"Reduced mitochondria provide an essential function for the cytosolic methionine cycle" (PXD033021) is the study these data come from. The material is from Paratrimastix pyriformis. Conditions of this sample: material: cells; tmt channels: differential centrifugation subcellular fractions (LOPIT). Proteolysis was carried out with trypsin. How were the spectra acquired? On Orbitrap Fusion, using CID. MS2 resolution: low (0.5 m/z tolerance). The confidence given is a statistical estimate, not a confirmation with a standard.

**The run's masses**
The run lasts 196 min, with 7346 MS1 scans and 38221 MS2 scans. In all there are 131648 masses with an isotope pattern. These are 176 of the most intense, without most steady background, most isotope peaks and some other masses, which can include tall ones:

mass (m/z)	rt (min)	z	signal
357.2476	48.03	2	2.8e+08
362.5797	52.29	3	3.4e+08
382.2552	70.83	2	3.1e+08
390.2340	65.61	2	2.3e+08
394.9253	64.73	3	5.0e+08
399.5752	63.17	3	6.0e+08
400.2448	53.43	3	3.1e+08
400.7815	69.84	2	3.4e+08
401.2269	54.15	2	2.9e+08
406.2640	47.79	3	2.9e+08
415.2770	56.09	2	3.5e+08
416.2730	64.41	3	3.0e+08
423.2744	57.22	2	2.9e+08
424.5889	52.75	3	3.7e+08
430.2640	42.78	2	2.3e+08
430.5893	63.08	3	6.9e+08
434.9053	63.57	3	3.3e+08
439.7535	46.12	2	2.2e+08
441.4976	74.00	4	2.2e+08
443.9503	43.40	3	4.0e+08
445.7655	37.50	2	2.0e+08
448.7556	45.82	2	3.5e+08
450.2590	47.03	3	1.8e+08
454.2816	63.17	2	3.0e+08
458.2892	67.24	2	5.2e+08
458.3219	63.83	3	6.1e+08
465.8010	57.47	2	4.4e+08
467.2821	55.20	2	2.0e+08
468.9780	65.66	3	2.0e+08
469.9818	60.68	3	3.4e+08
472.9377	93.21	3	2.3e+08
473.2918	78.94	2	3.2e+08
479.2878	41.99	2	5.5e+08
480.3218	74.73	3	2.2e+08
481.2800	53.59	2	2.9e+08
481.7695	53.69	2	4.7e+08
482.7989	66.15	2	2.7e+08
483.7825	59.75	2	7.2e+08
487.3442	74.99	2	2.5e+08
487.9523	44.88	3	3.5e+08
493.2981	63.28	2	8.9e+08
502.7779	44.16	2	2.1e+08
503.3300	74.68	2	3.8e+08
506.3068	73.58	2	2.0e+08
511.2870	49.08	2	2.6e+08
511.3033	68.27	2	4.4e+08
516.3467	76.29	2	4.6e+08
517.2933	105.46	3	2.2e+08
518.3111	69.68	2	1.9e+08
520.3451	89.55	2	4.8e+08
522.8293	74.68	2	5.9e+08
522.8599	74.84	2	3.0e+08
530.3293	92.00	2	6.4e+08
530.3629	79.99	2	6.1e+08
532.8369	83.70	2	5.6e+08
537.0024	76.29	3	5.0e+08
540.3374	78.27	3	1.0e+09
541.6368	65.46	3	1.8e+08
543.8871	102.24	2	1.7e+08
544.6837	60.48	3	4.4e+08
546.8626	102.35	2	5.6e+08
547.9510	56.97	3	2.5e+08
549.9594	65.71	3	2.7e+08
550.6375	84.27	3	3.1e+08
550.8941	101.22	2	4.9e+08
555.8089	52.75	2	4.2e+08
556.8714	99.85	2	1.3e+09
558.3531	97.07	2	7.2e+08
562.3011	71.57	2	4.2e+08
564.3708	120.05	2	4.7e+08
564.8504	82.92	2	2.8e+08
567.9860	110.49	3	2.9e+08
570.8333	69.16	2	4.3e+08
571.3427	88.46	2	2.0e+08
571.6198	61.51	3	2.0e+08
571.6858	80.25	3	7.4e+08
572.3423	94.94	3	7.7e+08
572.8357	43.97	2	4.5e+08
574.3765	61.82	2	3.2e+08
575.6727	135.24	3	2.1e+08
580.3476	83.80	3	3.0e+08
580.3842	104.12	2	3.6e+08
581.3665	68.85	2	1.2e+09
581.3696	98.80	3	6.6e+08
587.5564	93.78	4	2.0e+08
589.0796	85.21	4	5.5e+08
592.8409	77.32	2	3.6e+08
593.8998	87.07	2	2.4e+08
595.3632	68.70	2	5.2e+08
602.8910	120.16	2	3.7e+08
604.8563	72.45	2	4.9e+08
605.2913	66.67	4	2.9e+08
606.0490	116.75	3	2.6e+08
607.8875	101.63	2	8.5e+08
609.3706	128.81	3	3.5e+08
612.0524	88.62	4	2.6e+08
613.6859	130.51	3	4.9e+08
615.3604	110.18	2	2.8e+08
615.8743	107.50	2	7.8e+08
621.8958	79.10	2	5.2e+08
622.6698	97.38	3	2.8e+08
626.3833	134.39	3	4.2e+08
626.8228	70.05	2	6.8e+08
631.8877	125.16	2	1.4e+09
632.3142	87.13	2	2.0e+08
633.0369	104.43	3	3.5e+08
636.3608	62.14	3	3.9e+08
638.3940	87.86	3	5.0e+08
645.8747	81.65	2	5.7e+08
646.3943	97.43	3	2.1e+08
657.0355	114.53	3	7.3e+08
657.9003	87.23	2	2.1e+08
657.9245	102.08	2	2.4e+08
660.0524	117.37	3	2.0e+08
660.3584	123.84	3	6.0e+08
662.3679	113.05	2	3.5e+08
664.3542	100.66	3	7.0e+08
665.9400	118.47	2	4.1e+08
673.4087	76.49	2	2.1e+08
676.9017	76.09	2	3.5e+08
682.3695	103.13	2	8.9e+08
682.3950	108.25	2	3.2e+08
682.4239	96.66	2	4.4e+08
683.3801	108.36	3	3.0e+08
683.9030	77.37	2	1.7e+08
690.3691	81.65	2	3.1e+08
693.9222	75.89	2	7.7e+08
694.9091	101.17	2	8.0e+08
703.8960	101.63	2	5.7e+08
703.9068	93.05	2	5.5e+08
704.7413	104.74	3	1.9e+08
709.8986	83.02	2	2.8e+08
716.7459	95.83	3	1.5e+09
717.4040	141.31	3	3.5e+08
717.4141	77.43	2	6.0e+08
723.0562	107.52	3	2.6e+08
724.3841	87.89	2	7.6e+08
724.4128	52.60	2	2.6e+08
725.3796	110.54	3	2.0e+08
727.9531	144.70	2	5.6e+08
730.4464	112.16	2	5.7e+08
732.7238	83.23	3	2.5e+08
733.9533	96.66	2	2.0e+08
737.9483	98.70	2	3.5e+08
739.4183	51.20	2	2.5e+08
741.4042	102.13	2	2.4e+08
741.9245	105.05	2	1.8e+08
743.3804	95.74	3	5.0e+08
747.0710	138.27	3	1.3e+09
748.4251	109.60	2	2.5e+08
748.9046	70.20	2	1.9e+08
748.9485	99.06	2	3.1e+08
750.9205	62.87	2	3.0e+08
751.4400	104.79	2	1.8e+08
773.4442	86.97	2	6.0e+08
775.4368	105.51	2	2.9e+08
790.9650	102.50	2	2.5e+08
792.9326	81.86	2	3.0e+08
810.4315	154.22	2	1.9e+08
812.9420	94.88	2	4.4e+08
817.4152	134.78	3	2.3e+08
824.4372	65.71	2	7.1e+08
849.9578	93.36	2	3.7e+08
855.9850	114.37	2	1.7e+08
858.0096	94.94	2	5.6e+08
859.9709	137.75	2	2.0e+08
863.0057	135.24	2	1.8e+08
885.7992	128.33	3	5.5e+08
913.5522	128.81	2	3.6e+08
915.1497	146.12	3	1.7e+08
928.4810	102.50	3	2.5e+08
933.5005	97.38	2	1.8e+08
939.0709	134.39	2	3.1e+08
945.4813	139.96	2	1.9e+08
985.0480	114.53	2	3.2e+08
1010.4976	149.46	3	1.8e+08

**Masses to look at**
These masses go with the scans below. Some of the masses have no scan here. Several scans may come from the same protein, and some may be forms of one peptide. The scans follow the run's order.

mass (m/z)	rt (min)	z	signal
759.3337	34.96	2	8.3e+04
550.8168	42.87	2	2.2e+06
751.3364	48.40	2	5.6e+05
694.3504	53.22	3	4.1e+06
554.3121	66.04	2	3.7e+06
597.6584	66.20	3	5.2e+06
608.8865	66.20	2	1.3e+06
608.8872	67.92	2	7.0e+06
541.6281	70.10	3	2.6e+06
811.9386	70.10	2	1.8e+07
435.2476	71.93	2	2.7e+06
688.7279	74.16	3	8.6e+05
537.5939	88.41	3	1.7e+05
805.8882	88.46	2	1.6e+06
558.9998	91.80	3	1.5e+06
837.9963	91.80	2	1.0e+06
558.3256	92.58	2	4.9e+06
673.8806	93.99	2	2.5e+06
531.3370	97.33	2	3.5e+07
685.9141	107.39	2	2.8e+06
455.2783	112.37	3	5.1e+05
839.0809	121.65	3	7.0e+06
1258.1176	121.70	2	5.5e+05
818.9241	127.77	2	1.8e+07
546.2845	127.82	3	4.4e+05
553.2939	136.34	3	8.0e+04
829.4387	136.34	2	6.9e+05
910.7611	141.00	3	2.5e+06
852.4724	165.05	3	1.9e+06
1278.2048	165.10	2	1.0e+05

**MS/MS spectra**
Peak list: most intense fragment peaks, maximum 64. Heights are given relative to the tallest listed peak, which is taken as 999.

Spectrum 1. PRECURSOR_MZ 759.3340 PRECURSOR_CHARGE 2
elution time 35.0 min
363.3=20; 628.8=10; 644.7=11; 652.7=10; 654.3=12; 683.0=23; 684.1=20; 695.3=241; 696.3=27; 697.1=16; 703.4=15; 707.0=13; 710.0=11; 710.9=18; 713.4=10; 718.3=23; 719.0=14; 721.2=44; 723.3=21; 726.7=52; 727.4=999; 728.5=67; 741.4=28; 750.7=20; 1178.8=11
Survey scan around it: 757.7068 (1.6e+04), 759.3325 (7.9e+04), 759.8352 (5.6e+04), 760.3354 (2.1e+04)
Matches:
1. [TMT6plex]-M[Oxidation]M[Oxidation]AAEC[Carbamidomethyl]AESTR: 60%
From: Adenosine kinase (PAPYR_5694, A0ABQ8UGW6), if the peptide is right
Explained peaks: {"723.3": "y6"}

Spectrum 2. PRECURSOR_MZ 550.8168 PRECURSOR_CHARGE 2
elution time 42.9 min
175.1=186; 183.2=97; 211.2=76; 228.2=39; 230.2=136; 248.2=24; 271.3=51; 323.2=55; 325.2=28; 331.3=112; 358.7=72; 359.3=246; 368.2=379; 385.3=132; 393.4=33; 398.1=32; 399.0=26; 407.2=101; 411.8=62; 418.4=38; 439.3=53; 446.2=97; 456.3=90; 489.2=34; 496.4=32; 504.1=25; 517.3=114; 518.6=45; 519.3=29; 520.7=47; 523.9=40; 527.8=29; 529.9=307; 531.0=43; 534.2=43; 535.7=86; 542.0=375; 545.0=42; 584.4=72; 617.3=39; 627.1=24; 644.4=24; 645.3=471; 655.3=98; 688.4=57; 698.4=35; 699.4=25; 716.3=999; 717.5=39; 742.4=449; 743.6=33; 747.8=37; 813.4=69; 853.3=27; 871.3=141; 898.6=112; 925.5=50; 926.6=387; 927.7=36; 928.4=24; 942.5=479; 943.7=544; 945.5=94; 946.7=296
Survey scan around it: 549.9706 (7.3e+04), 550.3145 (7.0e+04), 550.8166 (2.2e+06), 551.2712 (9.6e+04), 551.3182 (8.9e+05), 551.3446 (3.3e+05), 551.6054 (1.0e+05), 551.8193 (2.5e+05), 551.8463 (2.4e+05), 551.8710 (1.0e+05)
Matches:
1. [TMT6plex]-ESAQAPIR: 99%
From: Mannosyl-oligosaccharide glucosidase (PAPYR_18, A0ABQ8UWK2)
Explained peaks: {"175.1": "y1", "271.3": "y2-NH3", "331.3": "a1", "359.3": "b1", "368.2": "y3-NH3", "385.3": "y3", "418.4": "a2", "439.3": "y4-NH3", "446.2": "b2", "456.3": "y4", "489.2": "a3", "517.3": "b3", "542.0": "p-H2O 2+", "584.4": "y5", "617.3": "a4", "645.3": "b4", "655.3": "y6", "688.4": "a5", "698.4": "b5-H2O", "716.3": "b5", "742.4": "y7", "743.6": "y7 isotope", "813.4": "b6", "926.6": "b7", "927.7": "b7 isotope"}

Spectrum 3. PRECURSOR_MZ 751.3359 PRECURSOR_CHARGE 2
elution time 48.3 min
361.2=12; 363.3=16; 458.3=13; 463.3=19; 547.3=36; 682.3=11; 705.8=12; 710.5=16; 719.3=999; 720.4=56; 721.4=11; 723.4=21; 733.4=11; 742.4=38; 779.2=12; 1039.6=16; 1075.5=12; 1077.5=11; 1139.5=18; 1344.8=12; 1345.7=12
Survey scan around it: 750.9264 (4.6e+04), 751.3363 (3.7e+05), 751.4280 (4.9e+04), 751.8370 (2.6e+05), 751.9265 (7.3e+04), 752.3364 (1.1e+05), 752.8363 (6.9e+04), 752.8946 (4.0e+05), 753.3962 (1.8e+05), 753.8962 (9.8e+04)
Matches:
1. [TMT6plex]-MM[Oxidation]AAEC[Carbamidomethyl]AESTR: 75%
2. [TMT6plex]-M[Oxidation]MAAEC[Carbamidomethyl]AESTR: 15%
The site of the modification is ambiguous.
From: Adenosine kinase (PAPYR_5694, A0ABQ8UGW6)
Explained peaks (top candidate): {"723.4": "y6", "742.4": "p-H2O 2+", "1139.5": "b8"}

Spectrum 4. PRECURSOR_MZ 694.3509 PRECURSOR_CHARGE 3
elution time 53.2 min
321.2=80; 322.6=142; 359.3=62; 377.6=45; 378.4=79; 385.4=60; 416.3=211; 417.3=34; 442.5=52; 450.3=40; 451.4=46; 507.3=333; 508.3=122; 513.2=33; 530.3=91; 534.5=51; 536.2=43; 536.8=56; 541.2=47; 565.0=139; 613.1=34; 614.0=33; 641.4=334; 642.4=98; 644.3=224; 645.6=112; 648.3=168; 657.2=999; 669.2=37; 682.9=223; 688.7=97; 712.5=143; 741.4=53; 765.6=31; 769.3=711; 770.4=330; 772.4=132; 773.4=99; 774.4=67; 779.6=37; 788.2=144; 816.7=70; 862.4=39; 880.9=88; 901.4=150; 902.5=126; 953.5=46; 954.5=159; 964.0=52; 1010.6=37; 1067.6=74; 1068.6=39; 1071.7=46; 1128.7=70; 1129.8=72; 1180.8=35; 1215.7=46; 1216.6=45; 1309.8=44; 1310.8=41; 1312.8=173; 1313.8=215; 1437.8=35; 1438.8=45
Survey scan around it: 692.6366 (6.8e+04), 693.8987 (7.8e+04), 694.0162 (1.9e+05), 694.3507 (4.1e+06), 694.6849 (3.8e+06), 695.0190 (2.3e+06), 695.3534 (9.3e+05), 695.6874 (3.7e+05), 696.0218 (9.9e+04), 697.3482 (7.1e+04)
Matches:
1. [TMT6plex]-EGPQQPSGGLEQHGQFR: 99%
From: Ribonucleases P/MRP protein subunit RPP25 (PAPYR_6540, A0ABQ8UJH5)
Explained peaks: {"321.2": "b4 2+", "322.6": "y5 2+", "359.3": "b1", "416.3": "b2", "417.3": "b2 isotope", "450.3": "y3", "451.4": "y7 2+", "507.3": "y4", "508.3": "y4 isotope", "513.2": "b3", "534.5": "b9 2+", "565.0": "y10 2+", "641.4": "b4", "642.4": "b4 isotope", "644.3": "y5", "648.3": "y12-NH3 2+ or y12-H2O 2+", "657.2": "y12 2+", "688.7": "p-H2O 3+", "741.4": "a5", "769.3": "b5", "770.4": "b5 isotope", "772.4": "y6", "788.2": "b13 2+", "880.9": "b15 2+", "901.4": "y7", "953.5": "b7", "1010.6": "b8", "1067.6": "b9", "1068.6": "b9 isotope", "1071.7": "y9", "1128.7": "y10", "1215.7": "y11", "1312.8": "y12", "1437.8": "b12"}

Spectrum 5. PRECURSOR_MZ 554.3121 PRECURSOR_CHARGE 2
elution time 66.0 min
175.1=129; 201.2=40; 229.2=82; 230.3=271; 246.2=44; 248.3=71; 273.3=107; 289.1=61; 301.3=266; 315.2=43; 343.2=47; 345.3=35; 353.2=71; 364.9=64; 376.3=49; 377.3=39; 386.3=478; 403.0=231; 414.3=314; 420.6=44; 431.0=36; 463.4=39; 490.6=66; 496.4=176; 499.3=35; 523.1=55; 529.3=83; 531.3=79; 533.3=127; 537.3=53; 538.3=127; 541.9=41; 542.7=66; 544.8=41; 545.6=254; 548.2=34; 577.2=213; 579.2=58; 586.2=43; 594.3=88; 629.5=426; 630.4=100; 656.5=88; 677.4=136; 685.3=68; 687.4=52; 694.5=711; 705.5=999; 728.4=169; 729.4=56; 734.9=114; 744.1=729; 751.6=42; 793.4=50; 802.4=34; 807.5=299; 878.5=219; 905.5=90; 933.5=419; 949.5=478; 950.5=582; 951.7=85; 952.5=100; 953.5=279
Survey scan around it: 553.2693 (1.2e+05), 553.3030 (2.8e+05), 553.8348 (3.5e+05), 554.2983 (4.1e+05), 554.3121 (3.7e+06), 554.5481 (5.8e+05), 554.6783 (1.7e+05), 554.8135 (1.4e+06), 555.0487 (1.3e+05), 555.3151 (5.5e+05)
Matches:
1. [TMT6plex]-AIYQPMR: 90%
From: Mannosyl-oligosaccharide glucosidase (PAPYR_18, A0ABQ8UWK2)
Explained peaks: {"175.1": "y1", "273.3": "a1", "289.1": "y2-NH3", "301.3": "b1", "386.3": "a2", "403.0": "y3", "414.3": "b2", "531.3": "y4", "545.6": "p-H2O 2+", "577.2": "b3", "677.4": "y5-NH3 or a4", "687.4": "b4-H2O", "694.5": "y5", "705.5": "b4", "802.4": "b5", "807.5": "y6", "933.5": "b6"}

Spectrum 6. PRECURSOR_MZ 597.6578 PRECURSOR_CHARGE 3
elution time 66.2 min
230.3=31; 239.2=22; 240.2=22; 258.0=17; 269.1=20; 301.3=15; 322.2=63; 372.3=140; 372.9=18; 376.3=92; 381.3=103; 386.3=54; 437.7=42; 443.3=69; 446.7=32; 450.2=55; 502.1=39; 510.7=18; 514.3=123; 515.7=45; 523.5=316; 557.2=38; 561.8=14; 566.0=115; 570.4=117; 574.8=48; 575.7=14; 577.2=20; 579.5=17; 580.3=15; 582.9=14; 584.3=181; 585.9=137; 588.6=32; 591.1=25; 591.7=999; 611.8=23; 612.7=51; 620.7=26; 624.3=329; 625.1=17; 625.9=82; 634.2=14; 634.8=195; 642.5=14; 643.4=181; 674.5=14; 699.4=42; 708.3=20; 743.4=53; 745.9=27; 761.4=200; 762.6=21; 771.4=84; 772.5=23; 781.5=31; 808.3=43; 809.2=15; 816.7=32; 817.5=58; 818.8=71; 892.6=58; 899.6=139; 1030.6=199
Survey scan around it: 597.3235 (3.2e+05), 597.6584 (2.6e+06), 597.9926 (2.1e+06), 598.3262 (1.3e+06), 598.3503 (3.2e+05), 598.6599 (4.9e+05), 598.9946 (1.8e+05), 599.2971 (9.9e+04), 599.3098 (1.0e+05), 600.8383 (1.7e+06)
Matches:
1. [TMT6plex]-AAAAEQQMHTFK[TMT6plex]: 99%
From: Ras small GTPase (PAPYR_6412, A0ABQ8UJA1)
Explained peaks: {"372.3": "b2", "376.3": "y1", "381.3": "y4 2+", "386.3": "b6 2+", "443.3": "b3", "514.3": "b4", "523.5": "y2", "566.0": "y7-H2O 2+", "574.8": "y7 2+", "584.3": "b9 2+", "591.7": "p-H2O 3+", "624.3": "y3", "625.9": "b10-H2O 2+", "634.8": "b10 2+", "643.4": "b5", "708.3": "b11 2+", "745.9": "y11 2+", "761.4": "y4", "762.6": "y4 isotope", "771.4": "b6", "772.5": "b6 isotope", "892.6": "y5", "899.6": "b7", "1030.6": "b8"}

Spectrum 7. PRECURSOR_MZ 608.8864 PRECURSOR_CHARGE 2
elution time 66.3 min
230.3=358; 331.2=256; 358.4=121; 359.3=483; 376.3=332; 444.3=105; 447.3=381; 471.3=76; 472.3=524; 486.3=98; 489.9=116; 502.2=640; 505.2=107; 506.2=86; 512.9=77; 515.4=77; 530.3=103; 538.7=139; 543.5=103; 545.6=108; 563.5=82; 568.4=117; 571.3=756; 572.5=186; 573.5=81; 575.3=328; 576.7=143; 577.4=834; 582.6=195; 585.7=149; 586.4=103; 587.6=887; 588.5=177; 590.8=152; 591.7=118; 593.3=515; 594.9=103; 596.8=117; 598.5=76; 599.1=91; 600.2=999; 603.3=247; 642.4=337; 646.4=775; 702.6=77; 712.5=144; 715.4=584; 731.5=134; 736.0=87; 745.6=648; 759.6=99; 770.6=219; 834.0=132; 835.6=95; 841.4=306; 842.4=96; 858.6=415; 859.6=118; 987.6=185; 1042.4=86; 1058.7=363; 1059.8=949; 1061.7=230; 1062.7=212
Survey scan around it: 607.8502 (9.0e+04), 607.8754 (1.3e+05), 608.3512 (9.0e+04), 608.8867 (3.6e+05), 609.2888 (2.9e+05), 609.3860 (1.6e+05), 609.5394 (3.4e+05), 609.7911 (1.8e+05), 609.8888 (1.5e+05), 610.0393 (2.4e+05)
Matches:
1. [TMT6plex]-ELVQAAK[TMT6plex]: 85%
2. [TMT6plex]-ELVAQAK[TMT6plex]: 10%
Two adjacent residues could be the other way round.
From: Uncharacterized protein (PAPYR_4785, A0ABQ8UJ49)
Explained peaks (top candidate): {"331.2": "a1", "359.3": "b1", "376.3": "y1", "444.3": "a2", "447.3": "y2", "472.3": "b2", "571.3": "b3", "572.5": "b3 isotope", "600.2": "p-H2O 2+", "646.4": "y4", "745.6": "y5", "770.6": "b5", "841.4": "b6", "842.4": "b6 isotope", "858.6": "y6", "859.6": "y6 isotope"}

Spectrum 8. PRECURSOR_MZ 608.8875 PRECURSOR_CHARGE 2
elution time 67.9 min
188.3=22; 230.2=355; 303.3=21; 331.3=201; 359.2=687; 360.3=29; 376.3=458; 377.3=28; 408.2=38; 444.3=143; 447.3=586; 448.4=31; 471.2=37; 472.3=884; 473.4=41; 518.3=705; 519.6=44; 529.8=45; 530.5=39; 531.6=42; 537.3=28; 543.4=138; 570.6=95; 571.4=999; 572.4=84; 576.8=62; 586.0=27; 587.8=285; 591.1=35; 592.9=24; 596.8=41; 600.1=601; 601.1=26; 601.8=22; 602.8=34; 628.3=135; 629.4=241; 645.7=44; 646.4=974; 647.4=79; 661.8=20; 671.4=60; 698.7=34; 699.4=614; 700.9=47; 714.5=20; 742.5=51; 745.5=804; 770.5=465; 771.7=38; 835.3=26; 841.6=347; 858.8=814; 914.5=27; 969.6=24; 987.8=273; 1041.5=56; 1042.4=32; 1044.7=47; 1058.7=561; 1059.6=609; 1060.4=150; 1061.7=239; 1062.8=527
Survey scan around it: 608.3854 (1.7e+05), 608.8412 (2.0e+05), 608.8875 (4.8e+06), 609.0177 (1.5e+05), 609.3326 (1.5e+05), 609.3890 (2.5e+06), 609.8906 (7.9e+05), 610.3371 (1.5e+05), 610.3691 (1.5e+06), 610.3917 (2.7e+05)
Same precursor as scan 7, but 2 min later. The peaks in common include scan 7's b3, b5, b6, y1, y2, y4, y5 and y6.
Matches:
1. [TMT6plex]-ELVQAAK[TMT6plex]: 99%
From: Uncharacterized protein (PAPYR_4785, A0ABQ8UJ49)
Explained peaks: {"331.3": "a1", "359.2": "b1", "360.3": "b1 isotope", "376.3": "y1", "377.3": "y1 isotope", "444.3": "a2", "447.3": "y2", "448.4": "y2 isotope", "472.3": "b2", "473.4": "b2 isotope", "518.3": "y3", "543.4": "a3", "571.4": "b3", "572.4": "b3 isotope", "600.1": "p-H2O 2+", "629.4": "y4-NH3", "646.4": "y4", "647.4": "y4 isotope", "699.4": "b4", "742.5": "a5", "745.5": "y5", "770.5": "b5", "841.6": "b6", "858.8": "y6"}

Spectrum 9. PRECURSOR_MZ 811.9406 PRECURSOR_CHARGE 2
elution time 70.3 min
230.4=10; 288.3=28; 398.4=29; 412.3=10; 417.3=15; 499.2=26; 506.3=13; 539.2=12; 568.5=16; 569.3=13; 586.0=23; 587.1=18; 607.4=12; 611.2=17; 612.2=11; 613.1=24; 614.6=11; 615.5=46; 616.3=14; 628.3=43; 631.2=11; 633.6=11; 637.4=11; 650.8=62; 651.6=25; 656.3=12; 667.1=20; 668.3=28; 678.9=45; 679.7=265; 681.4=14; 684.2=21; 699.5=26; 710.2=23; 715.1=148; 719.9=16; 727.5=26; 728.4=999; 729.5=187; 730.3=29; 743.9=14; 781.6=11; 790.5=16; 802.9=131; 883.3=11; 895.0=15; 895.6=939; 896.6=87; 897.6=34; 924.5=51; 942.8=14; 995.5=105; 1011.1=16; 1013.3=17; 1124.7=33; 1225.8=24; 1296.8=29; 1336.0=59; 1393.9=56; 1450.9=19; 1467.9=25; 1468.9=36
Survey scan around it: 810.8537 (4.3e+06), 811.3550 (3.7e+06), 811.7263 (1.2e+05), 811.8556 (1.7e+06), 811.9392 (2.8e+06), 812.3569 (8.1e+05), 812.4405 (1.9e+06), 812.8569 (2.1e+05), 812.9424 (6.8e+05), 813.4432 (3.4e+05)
Matches:
1. [TMT6plex]-PATNDPVAPNEIR: 99%
From: Ribonucleases P/MRP protein subunit RPP25 (PAPYR_6540, A0ABQ8UJH5)
Explained peaks: {"288.3": "y2", "398.4": "b2", "499.2": "b3", "628.3": "y5", "699.5": "y6", "728.4": "b5", "729.5": "b5 isotope", "802.9": "p-H2O 2+", "895.6": "y8", "896.6": "y8 isotope", "924.5": "b7", "995.5": "b8", "1124.7": "y10", "1225.8": "y11", "1296.8": "y12", "1336.0": "b11"}

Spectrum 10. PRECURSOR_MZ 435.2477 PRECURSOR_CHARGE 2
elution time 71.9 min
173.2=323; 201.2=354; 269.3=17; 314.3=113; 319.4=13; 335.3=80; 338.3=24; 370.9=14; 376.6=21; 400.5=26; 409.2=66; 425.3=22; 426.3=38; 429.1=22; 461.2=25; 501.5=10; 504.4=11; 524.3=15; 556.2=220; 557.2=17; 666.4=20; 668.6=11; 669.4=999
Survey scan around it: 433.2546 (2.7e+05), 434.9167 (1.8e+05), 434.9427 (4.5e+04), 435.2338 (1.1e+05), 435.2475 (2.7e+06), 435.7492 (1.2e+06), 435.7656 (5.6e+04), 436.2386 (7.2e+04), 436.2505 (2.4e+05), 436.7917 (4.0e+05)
Matches:
1. TVLFAYR: 98%
From: 60S ribosomal protein L35a-1 (PAPYR_3119, A0ABQ8UT20)
Explained peaks: {"173.2": "a2", "201.2": "b2", "314.3": "b3", "335.3": "y5 2+", "338.3": "y2", "409.2": "y3", "426.3": "p-H2O 2+", "461.2": "b4", "556.2": "y4", "557.2": "y4 isotope", "669.4": "y5"}

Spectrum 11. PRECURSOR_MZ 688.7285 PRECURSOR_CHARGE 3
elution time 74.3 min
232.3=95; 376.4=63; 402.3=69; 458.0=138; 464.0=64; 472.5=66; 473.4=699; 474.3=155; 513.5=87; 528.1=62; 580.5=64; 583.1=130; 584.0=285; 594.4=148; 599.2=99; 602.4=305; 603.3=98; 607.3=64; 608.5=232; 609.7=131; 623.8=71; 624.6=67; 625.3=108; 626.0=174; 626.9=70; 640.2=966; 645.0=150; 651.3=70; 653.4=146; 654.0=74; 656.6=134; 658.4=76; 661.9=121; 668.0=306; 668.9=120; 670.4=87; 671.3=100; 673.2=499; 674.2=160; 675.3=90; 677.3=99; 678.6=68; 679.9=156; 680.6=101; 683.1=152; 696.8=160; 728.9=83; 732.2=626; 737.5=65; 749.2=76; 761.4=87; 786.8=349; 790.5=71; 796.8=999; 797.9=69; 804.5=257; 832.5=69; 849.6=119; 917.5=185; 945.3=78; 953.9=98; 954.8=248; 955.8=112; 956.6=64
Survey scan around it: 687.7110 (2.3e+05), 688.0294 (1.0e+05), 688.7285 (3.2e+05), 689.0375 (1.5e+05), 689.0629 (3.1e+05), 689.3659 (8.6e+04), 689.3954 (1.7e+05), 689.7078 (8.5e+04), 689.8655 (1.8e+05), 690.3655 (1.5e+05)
Matches:
1. [TMT6plex]-HQIPM[Oxidation]GQQILAEPK[TMT6plex]: 99%
From: Adenosine kinase (PAPYR_5694, A0ABQ8UGW6)
Explained peaks: {"376.4": "y1", "473.4": "y2", "474.3": "y2 isotope", "580.5": "a3", "602.4": "y3", "603.3": "y3 isotope", "608.5": "b3", "640.2": "b9 2+", "673.2": "y4", "674.2": "y4 isotope", "680.6": "y10 2+", "683.1": "p-H2O 3+", "696.8": "b10 2+", "728.9": "y11 2+", "732.2": "b11 2+", "786.8": "y5", "796.8": "b12 2+", "849.6": "y13 2+"}

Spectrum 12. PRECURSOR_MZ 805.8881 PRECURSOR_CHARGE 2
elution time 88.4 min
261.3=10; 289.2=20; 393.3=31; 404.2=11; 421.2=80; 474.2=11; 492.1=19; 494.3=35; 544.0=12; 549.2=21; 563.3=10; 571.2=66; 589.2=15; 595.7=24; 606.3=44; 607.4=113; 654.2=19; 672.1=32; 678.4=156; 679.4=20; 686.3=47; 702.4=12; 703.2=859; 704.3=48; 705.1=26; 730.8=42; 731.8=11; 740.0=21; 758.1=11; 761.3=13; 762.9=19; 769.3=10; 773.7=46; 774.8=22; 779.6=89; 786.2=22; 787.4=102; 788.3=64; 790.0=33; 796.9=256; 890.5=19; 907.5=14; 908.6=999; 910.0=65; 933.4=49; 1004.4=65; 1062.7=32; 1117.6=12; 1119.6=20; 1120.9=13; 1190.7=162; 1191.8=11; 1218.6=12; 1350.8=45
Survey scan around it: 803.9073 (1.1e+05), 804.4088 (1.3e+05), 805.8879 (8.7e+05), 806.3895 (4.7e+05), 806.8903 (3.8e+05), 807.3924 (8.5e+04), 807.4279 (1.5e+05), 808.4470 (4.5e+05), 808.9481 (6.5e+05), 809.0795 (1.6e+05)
Matches:
1. [TMT6plex]-YTLAETPGGAC[Carbamidomethyl]QN: 99%
From: Adenosine kinase (PAPYR_5694, A0ABQ8UGW6)
Explained peaks: {"393.3": "b1", "421.2": "y3", "494.3": "b2", "549.2": "y5", "606.3": "y6", "607.4": "b3", "678.4": "b4", "679.4": "b4 isotope", "686.3": "y7-NH3", "703.2": "y7", "704.3": "y7 isotope", "779.6": "a5", "787.4": "y8-NH3", "788.3": "y8-NH3 isotope", "796.9": "p-H2O 2+", "890.5": "b6-H2O", "908.6": "b6", "933.4": "y9", "1004.4": "y10", "1062.7": "b8", "1119.6": "b9", "1190.7": "b10", "1191.8": "b10 isotope", "1350.8": "b11"}

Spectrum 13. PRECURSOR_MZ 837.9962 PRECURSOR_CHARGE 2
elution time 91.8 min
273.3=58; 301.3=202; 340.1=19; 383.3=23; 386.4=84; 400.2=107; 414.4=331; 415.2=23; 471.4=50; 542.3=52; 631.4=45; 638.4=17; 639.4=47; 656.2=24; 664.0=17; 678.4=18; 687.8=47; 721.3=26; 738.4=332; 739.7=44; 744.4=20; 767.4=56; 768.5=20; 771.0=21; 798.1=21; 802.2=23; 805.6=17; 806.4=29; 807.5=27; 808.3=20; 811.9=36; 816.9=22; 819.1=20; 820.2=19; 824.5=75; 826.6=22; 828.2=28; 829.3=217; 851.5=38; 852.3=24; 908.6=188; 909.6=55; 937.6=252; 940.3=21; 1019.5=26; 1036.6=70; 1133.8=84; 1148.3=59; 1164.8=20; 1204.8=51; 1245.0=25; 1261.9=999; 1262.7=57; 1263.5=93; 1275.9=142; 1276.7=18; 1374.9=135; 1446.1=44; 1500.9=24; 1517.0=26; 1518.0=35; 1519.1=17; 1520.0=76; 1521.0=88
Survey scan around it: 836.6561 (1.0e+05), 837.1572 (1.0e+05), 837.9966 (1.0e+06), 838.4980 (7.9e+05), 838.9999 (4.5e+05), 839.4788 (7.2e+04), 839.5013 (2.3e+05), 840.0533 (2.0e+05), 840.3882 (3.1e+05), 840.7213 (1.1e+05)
Matches:
1. [TMT6plex]-ALPQQGLPVAAPAGR: 99%
From: Ribonucleases P/MRP protein subunit RPP25 (PAPYR_6540, A0ABQ8UJH5)
Explained peaks: {"273.3": "a1", "301.3": "b1", "383.3": "y4-NH3", "386.4": "a2", "400.2": "y4", "414.4": "b2", "415.2": "b2 isotope", "471.4": "y5", "542.3": "y6", "631.4": "y13 2+", "639.4": "b4", "721.3": "y8-NH3", "738.4": "y8", "739.7": "a5", "767.4": "b5", "768.5": "b5 isotope", "806.4": "b6-H2O", "824.5": "b6", "829.3": "p-H2O 2+", "851.5": "y9", "908.6": "y10", "937.6": "b7", "1019.5": "y11-NH3", "1036.6": "y11", "1133.8": "b9", "1204.8": "b10", "1261.9": "y13", "1275.9": "b11", "1276.7": "b11 isotope", "1374.9": "y14", "1500.9": "b14"}

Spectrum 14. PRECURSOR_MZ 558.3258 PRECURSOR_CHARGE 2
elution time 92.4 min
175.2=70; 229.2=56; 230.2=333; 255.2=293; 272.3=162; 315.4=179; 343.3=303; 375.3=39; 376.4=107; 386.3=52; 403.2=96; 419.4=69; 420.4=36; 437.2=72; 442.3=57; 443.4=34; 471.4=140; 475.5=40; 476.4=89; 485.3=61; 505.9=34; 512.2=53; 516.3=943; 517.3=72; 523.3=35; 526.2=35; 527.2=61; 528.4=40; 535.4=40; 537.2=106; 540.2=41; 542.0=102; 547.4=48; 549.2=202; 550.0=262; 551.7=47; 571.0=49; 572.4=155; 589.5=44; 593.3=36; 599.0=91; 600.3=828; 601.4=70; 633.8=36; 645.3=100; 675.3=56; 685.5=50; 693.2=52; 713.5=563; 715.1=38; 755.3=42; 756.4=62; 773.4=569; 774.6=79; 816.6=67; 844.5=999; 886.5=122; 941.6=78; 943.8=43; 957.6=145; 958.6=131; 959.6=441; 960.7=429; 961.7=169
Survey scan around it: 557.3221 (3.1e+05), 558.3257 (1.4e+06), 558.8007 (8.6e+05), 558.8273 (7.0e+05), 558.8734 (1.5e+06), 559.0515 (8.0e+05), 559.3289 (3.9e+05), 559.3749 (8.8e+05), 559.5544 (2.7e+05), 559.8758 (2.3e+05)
Matches:
1. [TMT6plex]-IQELMPR: 99%
From: Adenosine kinase (PAPYR_5694, A0ABQ8UGW6)
Explained peaks: {"175.2": "y1", "255.2": "y2-NH3", "272.3": "y2", "315.4": "a1", "343.3": "b1", "386.3": "y3-NH3", "403.2": "y3", "471.4": "b2", "516.3": "y4", "517.3": "y4 isotope", "549.2": "p-H2O 2+", "572.4": "a3", "600.3": "b3", "601.4": "b3 isotope", "645.3": "y5", "713.5": "b4", "756.4": "y6-NH3", "773.4": "y6", "844.5": "b5", "941.6": "b6"}

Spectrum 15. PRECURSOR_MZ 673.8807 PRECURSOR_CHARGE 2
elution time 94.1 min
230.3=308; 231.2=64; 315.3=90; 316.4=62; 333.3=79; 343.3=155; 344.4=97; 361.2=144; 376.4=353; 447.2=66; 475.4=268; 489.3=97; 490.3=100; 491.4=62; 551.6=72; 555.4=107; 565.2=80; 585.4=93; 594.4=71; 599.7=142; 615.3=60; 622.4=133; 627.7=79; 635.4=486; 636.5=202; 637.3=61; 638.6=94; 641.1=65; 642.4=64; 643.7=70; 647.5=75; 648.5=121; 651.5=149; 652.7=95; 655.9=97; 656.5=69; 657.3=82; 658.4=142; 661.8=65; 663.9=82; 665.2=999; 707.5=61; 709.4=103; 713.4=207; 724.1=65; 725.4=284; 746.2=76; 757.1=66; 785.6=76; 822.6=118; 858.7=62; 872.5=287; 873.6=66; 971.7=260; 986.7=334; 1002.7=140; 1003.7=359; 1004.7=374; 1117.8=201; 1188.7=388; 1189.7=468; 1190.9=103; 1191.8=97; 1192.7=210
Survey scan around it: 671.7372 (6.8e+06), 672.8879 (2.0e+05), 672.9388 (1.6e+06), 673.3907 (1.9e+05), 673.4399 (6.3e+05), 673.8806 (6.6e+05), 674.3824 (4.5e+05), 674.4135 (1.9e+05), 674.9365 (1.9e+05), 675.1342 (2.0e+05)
Matches:
1. [TMT6plex]-MNFSYVK[TMT6plex]: 99%
From: Mannosyl-oligosaccharide glucosidase (PAPYR_18, A0ABQ8UWK2)
Explained peaks: {"333.3": "a1", "361.2": "b1", "376.4": "y1", "475.4": "b2 or y2", "594.4": "a3", "622.4": "b3", "638.6": "y3", "665.2": "p-H2O 2+", "707.5": "y4-H2O", "709.4": "b4", "725.4": "y4", "872.5": "y5 or b5", "971.7": "b6", "986.7": "y6"}

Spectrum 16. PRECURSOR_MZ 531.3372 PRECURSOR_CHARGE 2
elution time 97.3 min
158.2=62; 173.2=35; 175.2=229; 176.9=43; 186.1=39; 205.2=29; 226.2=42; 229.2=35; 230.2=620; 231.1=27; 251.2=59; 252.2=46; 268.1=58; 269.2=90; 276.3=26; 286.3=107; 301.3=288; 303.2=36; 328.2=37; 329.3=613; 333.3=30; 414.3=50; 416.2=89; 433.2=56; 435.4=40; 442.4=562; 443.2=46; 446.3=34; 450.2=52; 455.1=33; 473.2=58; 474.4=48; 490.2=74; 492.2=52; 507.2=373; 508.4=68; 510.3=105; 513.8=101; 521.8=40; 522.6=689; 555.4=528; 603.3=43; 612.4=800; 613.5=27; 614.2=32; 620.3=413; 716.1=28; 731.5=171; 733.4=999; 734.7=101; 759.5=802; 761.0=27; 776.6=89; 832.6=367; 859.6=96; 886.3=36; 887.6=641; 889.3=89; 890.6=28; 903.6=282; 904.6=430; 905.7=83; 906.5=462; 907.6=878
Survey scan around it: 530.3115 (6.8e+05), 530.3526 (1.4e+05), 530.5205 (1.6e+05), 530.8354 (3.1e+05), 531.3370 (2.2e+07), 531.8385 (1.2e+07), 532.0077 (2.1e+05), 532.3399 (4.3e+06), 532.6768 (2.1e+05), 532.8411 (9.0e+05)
Matches:
1. [TMT6plex]-VLLGFQR: 99%
From: 60S ribosomal protein L35a-1 (PAPYR_3119, A0ABQ8UT20)
Explained peaks: {"158.2": "y1-NH3", "175.2": "y1", "301.3": "a1", "303.2": "y2", "329.3": "b1", "414.3": "a2", "433.2": "y3-NH3", "442.4": "b2", "443.2": "b2 isotope", "450.2": "y3", "490.2": "y4-NH3", "507.2": "y4", "522.6": "p-H2O 2+", "555.4": "b3", "603.3": "y5-NH3", "612.4": "b4", "613.5": "b4 isotope", "620.3": "y5", "731.5": "a5", "733.4": "y6", "759.5": "b5", "859.6": "a6", "887.6": "b6"}

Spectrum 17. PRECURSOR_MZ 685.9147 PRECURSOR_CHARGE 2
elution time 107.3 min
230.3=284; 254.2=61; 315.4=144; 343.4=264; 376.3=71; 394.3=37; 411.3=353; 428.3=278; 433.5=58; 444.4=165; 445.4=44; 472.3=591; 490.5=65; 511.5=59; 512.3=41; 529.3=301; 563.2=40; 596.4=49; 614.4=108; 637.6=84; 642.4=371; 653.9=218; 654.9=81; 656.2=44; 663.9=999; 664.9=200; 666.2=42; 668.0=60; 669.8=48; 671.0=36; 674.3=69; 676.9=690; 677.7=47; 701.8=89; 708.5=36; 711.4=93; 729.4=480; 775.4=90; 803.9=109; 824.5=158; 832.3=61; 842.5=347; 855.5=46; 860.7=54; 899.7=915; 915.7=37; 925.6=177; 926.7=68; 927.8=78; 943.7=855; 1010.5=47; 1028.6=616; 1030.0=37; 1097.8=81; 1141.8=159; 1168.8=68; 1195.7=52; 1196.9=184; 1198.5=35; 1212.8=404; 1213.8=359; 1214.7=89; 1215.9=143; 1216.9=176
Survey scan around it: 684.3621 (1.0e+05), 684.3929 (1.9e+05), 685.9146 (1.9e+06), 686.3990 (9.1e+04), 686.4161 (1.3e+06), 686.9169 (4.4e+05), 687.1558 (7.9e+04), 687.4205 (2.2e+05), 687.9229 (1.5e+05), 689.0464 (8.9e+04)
Matches:
1. [TMT6plex]-LEGLSLTPGVR: 99%
From: DNA double-strand break repair Rad50 ATPase (PAPYR_8031, A0ABQ8UBH2)
Explained peaks: {"315.4": "a1", "343.4": "b1", "411.3": "y4-NH3", "428.3": "y4", "444.4": "a2", "472.3": "b2", "529.3": "y5 or b3", "614.4": "a4", "642.4": "y6", "676.9": "p-H2O 2+", "711.4": "b5-H2O or y7-H2O", "729.4": "y7", "824.5": "b6-H2O or y8-H2O", "842.5": "y8", "899.7": "y9", "925.6": "b7-H2O", "926.7": "b7-H2O isotope", "943.7": "b7", "1010.5": "y10-H2O", "1028.6": "y10", "1097.8": "b9"}

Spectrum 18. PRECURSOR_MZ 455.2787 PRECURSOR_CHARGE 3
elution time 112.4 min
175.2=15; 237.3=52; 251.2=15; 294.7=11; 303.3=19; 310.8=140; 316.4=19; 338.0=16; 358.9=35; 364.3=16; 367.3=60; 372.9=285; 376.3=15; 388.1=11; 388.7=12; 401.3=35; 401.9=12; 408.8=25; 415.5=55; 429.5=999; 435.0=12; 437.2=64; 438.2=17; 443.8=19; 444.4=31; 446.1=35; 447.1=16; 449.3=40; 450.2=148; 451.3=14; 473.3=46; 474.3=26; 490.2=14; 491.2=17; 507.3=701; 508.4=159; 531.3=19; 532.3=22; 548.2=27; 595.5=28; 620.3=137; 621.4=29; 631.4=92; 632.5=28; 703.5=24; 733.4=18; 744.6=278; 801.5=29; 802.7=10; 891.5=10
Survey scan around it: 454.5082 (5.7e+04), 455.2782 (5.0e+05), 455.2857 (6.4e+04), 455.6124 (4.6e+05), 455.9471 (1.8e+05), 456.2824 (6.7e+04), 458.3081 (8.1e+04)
Against scan 16, this peptide measures about 302.15 Da heavier. Recurring here: scan 16's y3, y4 and y5. Moved by the same mass: scan 16's b1 to 631.4 (b6 here), b2 to 744.6 (b7 here).
Matches:
1. LHLPAVLLGFQR: 99%
From: 60S ribosomal protein L35a-1 (PAPYR_3119, A0ABQ8UT20)
Explained peaks: {"310.8": "y5 2+", "367.3": "y6 2+", "372.9": "b7 2+", "429.5": "b8 2+", "450.2": "y3", "451.3": "y3 isotope", "507.3": "y4", "508.4": "y4 isotope", "532.3": "b5", "595.5": "b11 2+", "620.3": "y5", "621.4": "y5 isotope", "631.4": "b6", "632.5": "b6 isotope", "744.6": "b7"}

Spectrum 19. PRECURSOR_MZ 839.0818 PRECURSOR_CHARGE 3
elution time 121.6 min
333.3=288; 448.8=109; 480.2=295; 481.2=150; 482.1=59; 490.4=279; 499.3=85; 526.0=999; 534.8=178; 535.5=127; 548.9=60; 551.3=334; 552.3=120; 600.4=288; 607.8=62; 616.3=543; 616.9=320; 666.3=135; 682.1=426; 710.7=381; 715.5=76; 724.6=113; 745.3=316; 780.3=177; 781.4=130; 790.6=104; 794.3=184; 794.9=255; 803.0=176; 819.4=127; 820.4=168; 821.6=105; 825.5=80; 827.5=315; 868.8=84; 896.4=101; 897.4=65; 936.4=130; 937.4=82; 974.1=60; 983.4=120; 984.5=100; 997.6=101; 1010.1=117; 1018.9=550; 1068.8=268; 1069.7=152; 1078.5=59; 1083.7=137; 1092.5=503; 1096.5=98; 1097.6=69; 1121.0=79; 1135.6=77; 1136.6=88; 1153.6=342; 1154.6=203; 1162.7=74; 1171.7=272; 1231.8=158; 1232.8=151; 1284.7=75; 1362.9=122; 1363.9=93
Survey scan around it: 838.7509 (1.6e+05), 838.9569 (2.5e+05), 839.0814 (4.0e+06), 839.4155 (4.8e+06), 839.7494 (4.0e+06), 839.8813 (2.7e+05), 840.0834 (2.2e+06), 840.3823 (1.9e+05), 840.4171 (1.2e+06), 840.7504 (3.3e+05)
Matches:
1. [TMT6plex]-VLGTPQATAYMGC[Carbamidomethyl]VGNDAFGTR: 99%
From: Adenosine kinase (PAPYR_5694, A0ABQ8UGW6)
Explained peaks: {"333.3": "y3", "480.2": "y4", "499.3": "b3", "548.9": "y10 2+", "551.3": "y5", "552.3": "y5 isotope", "600.4": "b4", "666.3": "y6", "682.1": "b11 2+", "710.7": "b12 2+", "715.5": "y13-H2O 2+", "724.6": "y13 2+", "780.3": "y7", "790.6": "b13 2+", "819.4": "y8-H2O", "820.4": "y8-NH3", "821.6": "y8-NH3 isotope", "825.5": "b6", "868.8": "b15 2+", "896.4": "b7", "897.4": "b7 isotope", "936.4": "y9", "937.4": "y9 isotope", "974.1": "b17-H2O 2+", "983.4": "b17 2+", "997.6": "b8", "1018.9": "b18 2+", "1068.8": "b9", "1069.7": "b9 isotope", "1078.5": "y10-H2O", "1092.5": "b19 2+", "1096.5": "y10", "1097.6": "y10 isotope", "1121.0": "b20 2+", "1135.6": "y11-H2O", "1153.6": "y11", "1154.6": "y11 isotope", "1231.8": "b10", "1232.8": "b10 isotope", "1284.7": "y12", "1362.9": "b11", "1363.9": "b11 isotope"}

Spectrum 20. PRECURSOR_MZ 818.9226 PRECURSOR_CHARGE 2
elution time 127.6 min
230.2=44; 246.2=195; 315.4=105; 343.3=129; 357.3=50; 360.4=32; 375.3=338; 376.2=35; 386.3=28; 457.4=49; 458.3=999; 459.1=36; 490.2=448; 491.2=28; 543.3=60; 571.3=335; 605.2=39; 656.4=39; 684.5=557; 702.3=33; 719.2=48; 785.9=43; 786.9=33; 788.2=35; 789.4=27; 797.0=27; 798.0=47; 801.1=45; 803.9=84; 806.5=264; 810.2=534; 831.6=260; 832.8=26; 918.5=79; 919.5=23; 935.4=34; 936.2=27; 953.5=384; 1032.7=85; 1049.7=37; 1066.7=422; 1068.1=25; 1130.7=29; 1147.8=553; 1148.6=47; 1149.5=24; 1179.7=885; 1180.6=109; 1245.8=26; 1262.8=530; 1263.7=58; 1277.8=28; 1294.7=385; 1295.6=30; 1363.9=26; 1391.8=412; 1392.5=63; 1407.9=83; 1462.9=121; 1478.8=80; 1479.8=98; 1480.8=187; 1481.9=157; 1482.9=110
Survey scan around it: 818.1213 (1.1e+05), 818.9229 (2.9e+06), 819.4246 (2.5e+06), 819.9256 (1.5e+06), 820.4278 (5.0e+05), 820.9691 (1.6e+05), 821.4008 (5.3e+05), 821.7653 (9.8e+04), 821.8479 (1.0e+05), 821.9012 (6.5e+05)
Matches:
1. [TMT6plex]-IDILFSNDDEAR: 99%
From: Adenosine kinase (PAPYR_5694, A0ABQ8UGW6)
Explained peaks: {"246.2": "y2", "315.4": "a1", "343.3": "b1", "357.3": "y3-H2O", "360.4": "y6 2+", "375.3": "y3", "376.2": "y3 isotope", "458.3": "b2", "459.1": "b2 isotope", "490.2": "y4", "491.2": "y4 isotope", "543.3": "a3", "571.3": "b3", "605.2": "y5", "656.4": "a4", "684.5": "b4", "702.3": "y6-NH3", "719.2": "y6", "806.5": "y7", "810.2": "p-H2O 2+", "831.6": "b5", "918.5": "b6", "919.5": "b6 isotope", "935.4": "y8-H2O", "953.5": "y8", "1032.7": "b7", "1049.7": "y9-NH3", "1066.7": "y9", "1130.7": "b8-NH3", "1147.8": "b8", "1148.6": "b8 isotope", "1179.7": "y10", "1180.6": "y10 isotope", "1245.8": "b9-NH3", "1262.8": "b9", "1263.7": "b9 isotope", "1277.8": "y11-NH3", "1294.7": "y11", "1295.6": "y11 isotope", "1391.8": "b10", "1462.9": "b11"}

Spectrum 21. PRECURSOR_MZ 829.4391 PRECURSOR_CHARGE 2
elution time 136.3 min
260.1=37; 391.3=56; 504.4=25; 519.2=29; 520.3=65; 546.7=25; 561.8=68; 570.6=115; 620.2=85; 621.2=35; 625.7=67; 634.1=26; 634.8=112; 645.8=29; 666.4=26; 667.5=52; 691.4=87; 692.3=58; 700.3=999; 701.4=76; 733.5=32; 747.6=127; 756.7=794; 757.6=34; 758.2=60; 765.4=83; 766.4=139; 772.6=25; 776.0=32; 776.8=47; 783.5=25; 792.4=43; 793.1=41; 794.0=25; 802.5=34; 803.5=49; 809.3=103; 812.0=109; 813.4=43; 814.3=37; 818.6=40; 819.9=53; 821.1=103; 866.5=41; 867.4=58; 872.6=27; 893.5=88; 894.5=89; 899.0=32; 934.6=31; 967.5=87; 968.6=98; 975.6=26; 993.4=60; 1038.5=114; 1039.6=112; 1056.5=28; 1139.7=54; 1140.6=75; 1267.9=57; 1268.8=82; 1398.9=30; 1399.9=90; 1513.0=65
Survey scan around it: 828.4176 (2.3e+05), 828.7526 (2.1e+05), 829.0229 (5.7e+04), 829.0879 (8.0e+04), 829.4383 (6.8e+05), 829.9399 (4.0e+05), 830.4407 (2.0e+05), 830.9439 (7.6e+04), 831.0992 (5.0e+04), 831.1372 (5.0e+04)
Matches:
1. [TMT6plex]-VSSYVTTATQMLQ: 99%
From: Ribonucleases P/MRP protein subunit RPP25 (PAPYR_6540, A0ABQ8UJH5)
Explained peaks: {"260.1": "y2", "391.3": "y3", "519.2": "y4", "620.2": "y5", "621.2": "y5 isotope", "666.4": "b4", "691.4": "y6", "765.4": "b5", "792.4": "y7", "866.5": "b6", "893.5": "y8", "967.5": "b7", "1038.5": "b8", "1139.7": "b9"}

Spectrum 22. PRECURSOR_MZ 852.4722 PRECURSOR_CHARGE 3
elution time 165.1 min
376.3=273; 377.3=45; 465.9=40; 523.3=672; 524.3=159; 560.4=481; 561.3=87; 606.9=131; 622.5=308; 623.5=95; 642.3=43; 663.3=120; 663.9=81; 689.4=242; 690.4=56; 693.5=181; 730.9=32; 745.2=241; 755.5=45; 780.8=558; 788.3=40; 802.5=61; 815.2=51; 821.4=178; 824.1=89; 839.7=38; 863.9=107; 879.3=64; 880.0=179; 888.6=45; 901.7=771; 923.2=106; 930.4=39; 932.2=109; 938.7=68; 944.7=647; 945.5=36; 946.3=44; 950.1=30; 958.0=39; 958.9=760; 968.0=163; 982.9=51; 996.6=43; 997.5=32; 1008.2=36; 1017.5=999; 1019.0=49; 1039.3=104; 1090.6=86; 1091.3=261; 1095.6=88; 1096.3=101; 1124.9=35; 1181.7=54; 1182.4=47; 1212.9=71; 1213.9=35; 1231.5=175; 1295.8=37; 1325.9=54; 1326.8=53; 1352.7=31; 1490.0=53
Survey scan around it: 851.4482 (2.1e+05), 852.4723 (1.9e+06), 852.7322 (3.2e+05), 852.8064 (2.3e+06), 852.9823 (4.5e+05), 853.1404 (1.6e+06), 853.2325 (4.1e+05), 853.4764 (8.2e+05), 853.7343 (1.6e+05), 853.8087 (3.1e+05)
Matches:
1. [TMT6plex]-IDLLAQDDVLYASESAVFK[TMT6plex]: 99%
From: Ras small GTPase (PAPYR_6412, A0ABQ8UJA1)
Explained peaks: {"376.3": "y1", "377.3": "y1 isotope", "523.3": "y2", "524.3": "y2 isotope", "606.9": "b9 2+ or y9-H2O 2+", "622.5": "y3", "623.5": "y3 isotope", "663.3": "b10 2+ or y10-H2O 2+", "693.5": "y4", "745.2": "b11 2+", "755.5": "b5", "780.8": "b12 2+ or y5", "815.2": "b13-H2O 2+", "824.1": "b13 2+", "888.6": "b14 2+", "923.2": "b15-H2O 2+", "932.2": "b15 2+", "958.9": "b16-H2O 2+", "996.6": "y7", "997.5": "y7 isotope", "1008.2": "b17-H2O 2+", "1017.5": "b17 2+", "1090.6": "b18 2+", "1095.6": "b8-H2O", "1325.9": "b10", "1326.8": "b10 isotope"}

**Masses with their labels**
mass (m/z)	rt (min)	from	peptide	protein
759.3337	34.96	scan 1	[TMT6plex]-M[Oxidation]M[Oxidation]AAEC[Carbamidomethyl]AESTR (uncertain)	Adenosine kinase (A0ABQ8UGW6), if the peptide is right
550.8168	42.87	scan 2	[TMT6plex]-ESAQAPIR	Mannosyl-oligosaccharide glucosidase (A0ABQ8UWK2)
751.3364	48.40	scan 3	[TMT6plex]-MM[Oxidation]AAEC[Carbamidomethyl]AESTR (site uncertain)	Adenosine kinase (A0ABQ8UGW6)
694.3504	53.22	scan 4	[TMT6plex]-EGPQQPSGGLEQHGQFR	Ribonucleases P/MRP protein subunit RPP25 (A0ABQ8UJH5)
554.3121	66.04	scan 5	[TMT6plex]-AIYQPMR	Mannosyl-oligosaccharide glucosidase (A0ABQ8UWK2)
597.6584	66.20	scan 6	[TMT6plex]-AAAAEQQMHTFK[TMT6plex]	Ras small GTPase (A0ABQ8UJA1)
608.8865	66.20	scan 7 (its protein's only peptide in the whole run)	[TMT6plex]-ELVQAAK[TMT6plex]	Uncharacterized protein (A0ABQ8UJ49) (rests on one peptide)
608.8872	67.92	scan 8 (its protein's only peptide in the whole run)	[TMT6plex]-ELVQAAK[TMT6plex]	Uncharacterized protein (A0ABQ8UJ49) (rests on one peptide)
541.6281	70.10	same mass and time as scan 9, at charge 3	[TMT6plex]-PATNDPVAPNEIR	Ribonucleases P/MRP protein subunit RPP25 (A0ABQ8UJH5)
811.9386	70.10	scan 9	[TMT6plex]-PATNDPVAPNEIR	Ribonucleases P/MRP protein subunit RPP25 (A0ABQ8UJH5)
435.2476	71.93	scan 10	TVLFAYR	60S ribosomal protein L35a-1 (A0ABQ8UT20)
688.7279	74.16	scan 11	[TMT6plex]-HQIPM[Oxidation]GQQILAEPK[TMT6plex]	Adenosine kinase (A0ABQ8UGW6)
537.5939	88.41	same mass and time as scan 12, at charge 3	[TMT6plex]-YTLAETPGGAC[Carbamidomethyl]QN	Adenosine kinase (A0ABQ8UGW6)
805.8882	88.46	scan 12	[TMT6plex]-YTLAETPGGAC[Carbamidomethyl]QN	Adenosine kinase (A0ABQ8UGW6)
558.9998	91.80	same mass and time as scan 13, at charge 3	[TMT6plex]-ALPQQGLPVAAPAGR	Ribonucleases P/MRP protein subunit RPP25 (A0ABQ8UJH5)
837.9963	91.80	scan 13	[TMT6plex]-ALPQQGLPVAAPAGR	Ribonucleases P/MRP protein subunit RPP25 (A0ABQ8UJH5)
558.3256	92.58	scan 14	[TMT6plex]-IQELMPR	Adenosine kinase (A0ABQ8UGW6)
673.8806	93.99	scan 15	[TMT6plex]-MNFSYVK[TMT6plex]	Mannosyl-oligosaccharide glucosidase (A0ABQ8UWK2)
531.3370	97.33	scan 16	[TMT6plex]-VLLGFQR	60S ribosomal protein L35a-1 (A0ABQ8UT20)
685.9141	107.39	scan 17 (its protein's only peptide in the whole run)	[TMT6plex]-LEGLSLTPGVR	DNA double-strand break repair Rad50 ATPase (A0ABQ8UBH2) (rests on one peptide)
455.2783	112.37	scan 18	LHLPAVLLGFQR	60S ribosomal protein L35a-1 (A0ABQ8UT20)
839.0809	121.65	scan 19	[TMT6plex]-VLGTPQATAYMGC[Carbamidomethyl]VGNDAFGTR	Adenosine kinase (A0ABQ8UGW6)
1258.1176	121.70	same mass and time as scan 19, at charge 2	[TMT6plex]-VLGTPQATAYMGC[Carbamidomethyl]VGNDAFGTR	Adenosine kinase (A0ABQ8UGW6)
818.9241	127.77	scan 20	[TMT6plex]-IDILFSNDDEAR	Adenosine kinase (A0ABQ8UGW6)
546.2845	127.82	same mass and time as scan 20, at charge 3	[TMT6plex]-IDILFSNDDEAR	Adenosine kinase (A0ABQ8UGW6)
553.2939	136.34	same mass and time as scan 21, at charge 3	[TMT6plex]-VSSYVTTATQMLQ	Ribonucleases P/MRP protein subunit RPP25 (A0ABQ8UJH5)
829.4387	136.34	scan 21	[TMT6plex]-VSSYVTTATQMLQ	Ribonucleases P/MRP protein subunit RPP25 (A0ABQ8UJH5)
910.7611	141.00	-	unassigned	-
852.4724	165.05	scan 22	[TMT6plex]-IDLLAQDDVLYASESAVFK[TMT6plex]	Ras small GTPase (A0ABQ8UJA1)
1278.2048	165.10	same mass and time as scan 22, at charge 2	[TMT6plex]-IDLLAQDDVLYASESAVFK[TMT6plex]	Ras small GTPase (A0ABQ8UJA1)

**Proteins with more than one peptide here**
- Scans 2, 5 and 15: 3 peptides of Mannosyl-oligosaccharide glucosidase (PAPYR_18, A0ABQ8UWK2). These scans cover residues 48-54, 195-202 and 536-542 of its 820 residues.
- Scans 3, 11, 12, 14, 19 and 20: 6 peptides of Adenosine kinase (PAPYR_5694, A0ABQ8UGW6). These scans cover residues 32-45, 57-69, 77-98, 180-190 and 214-232 of its 344 residues. Scan 1 may belong here too.
- Scans 4, 9, 13 and 21: 4 peptides of Ribonucleases P/MRP protein subunit RPP25 (PAPYR_6540, A0ABQ8UJH5). These scans cover residues 19-31, 38-50, 224-238 and 246-262 of its 266 residues.
- Scans 6 and 22: 2 peptides of Ras small GTPase (PAPYR_6412, A0ABQ8UJA1). These scans cover residues 54-72 and 85-96 of its 272 residues.
- Scans 10, 16 and 18: 3 peptides of 60S ribosomal protein L35a-1 (PAPYR_3119, A0ABQ8UT20). These scans cover residues 4-15 and 45-51 of its 109 residues.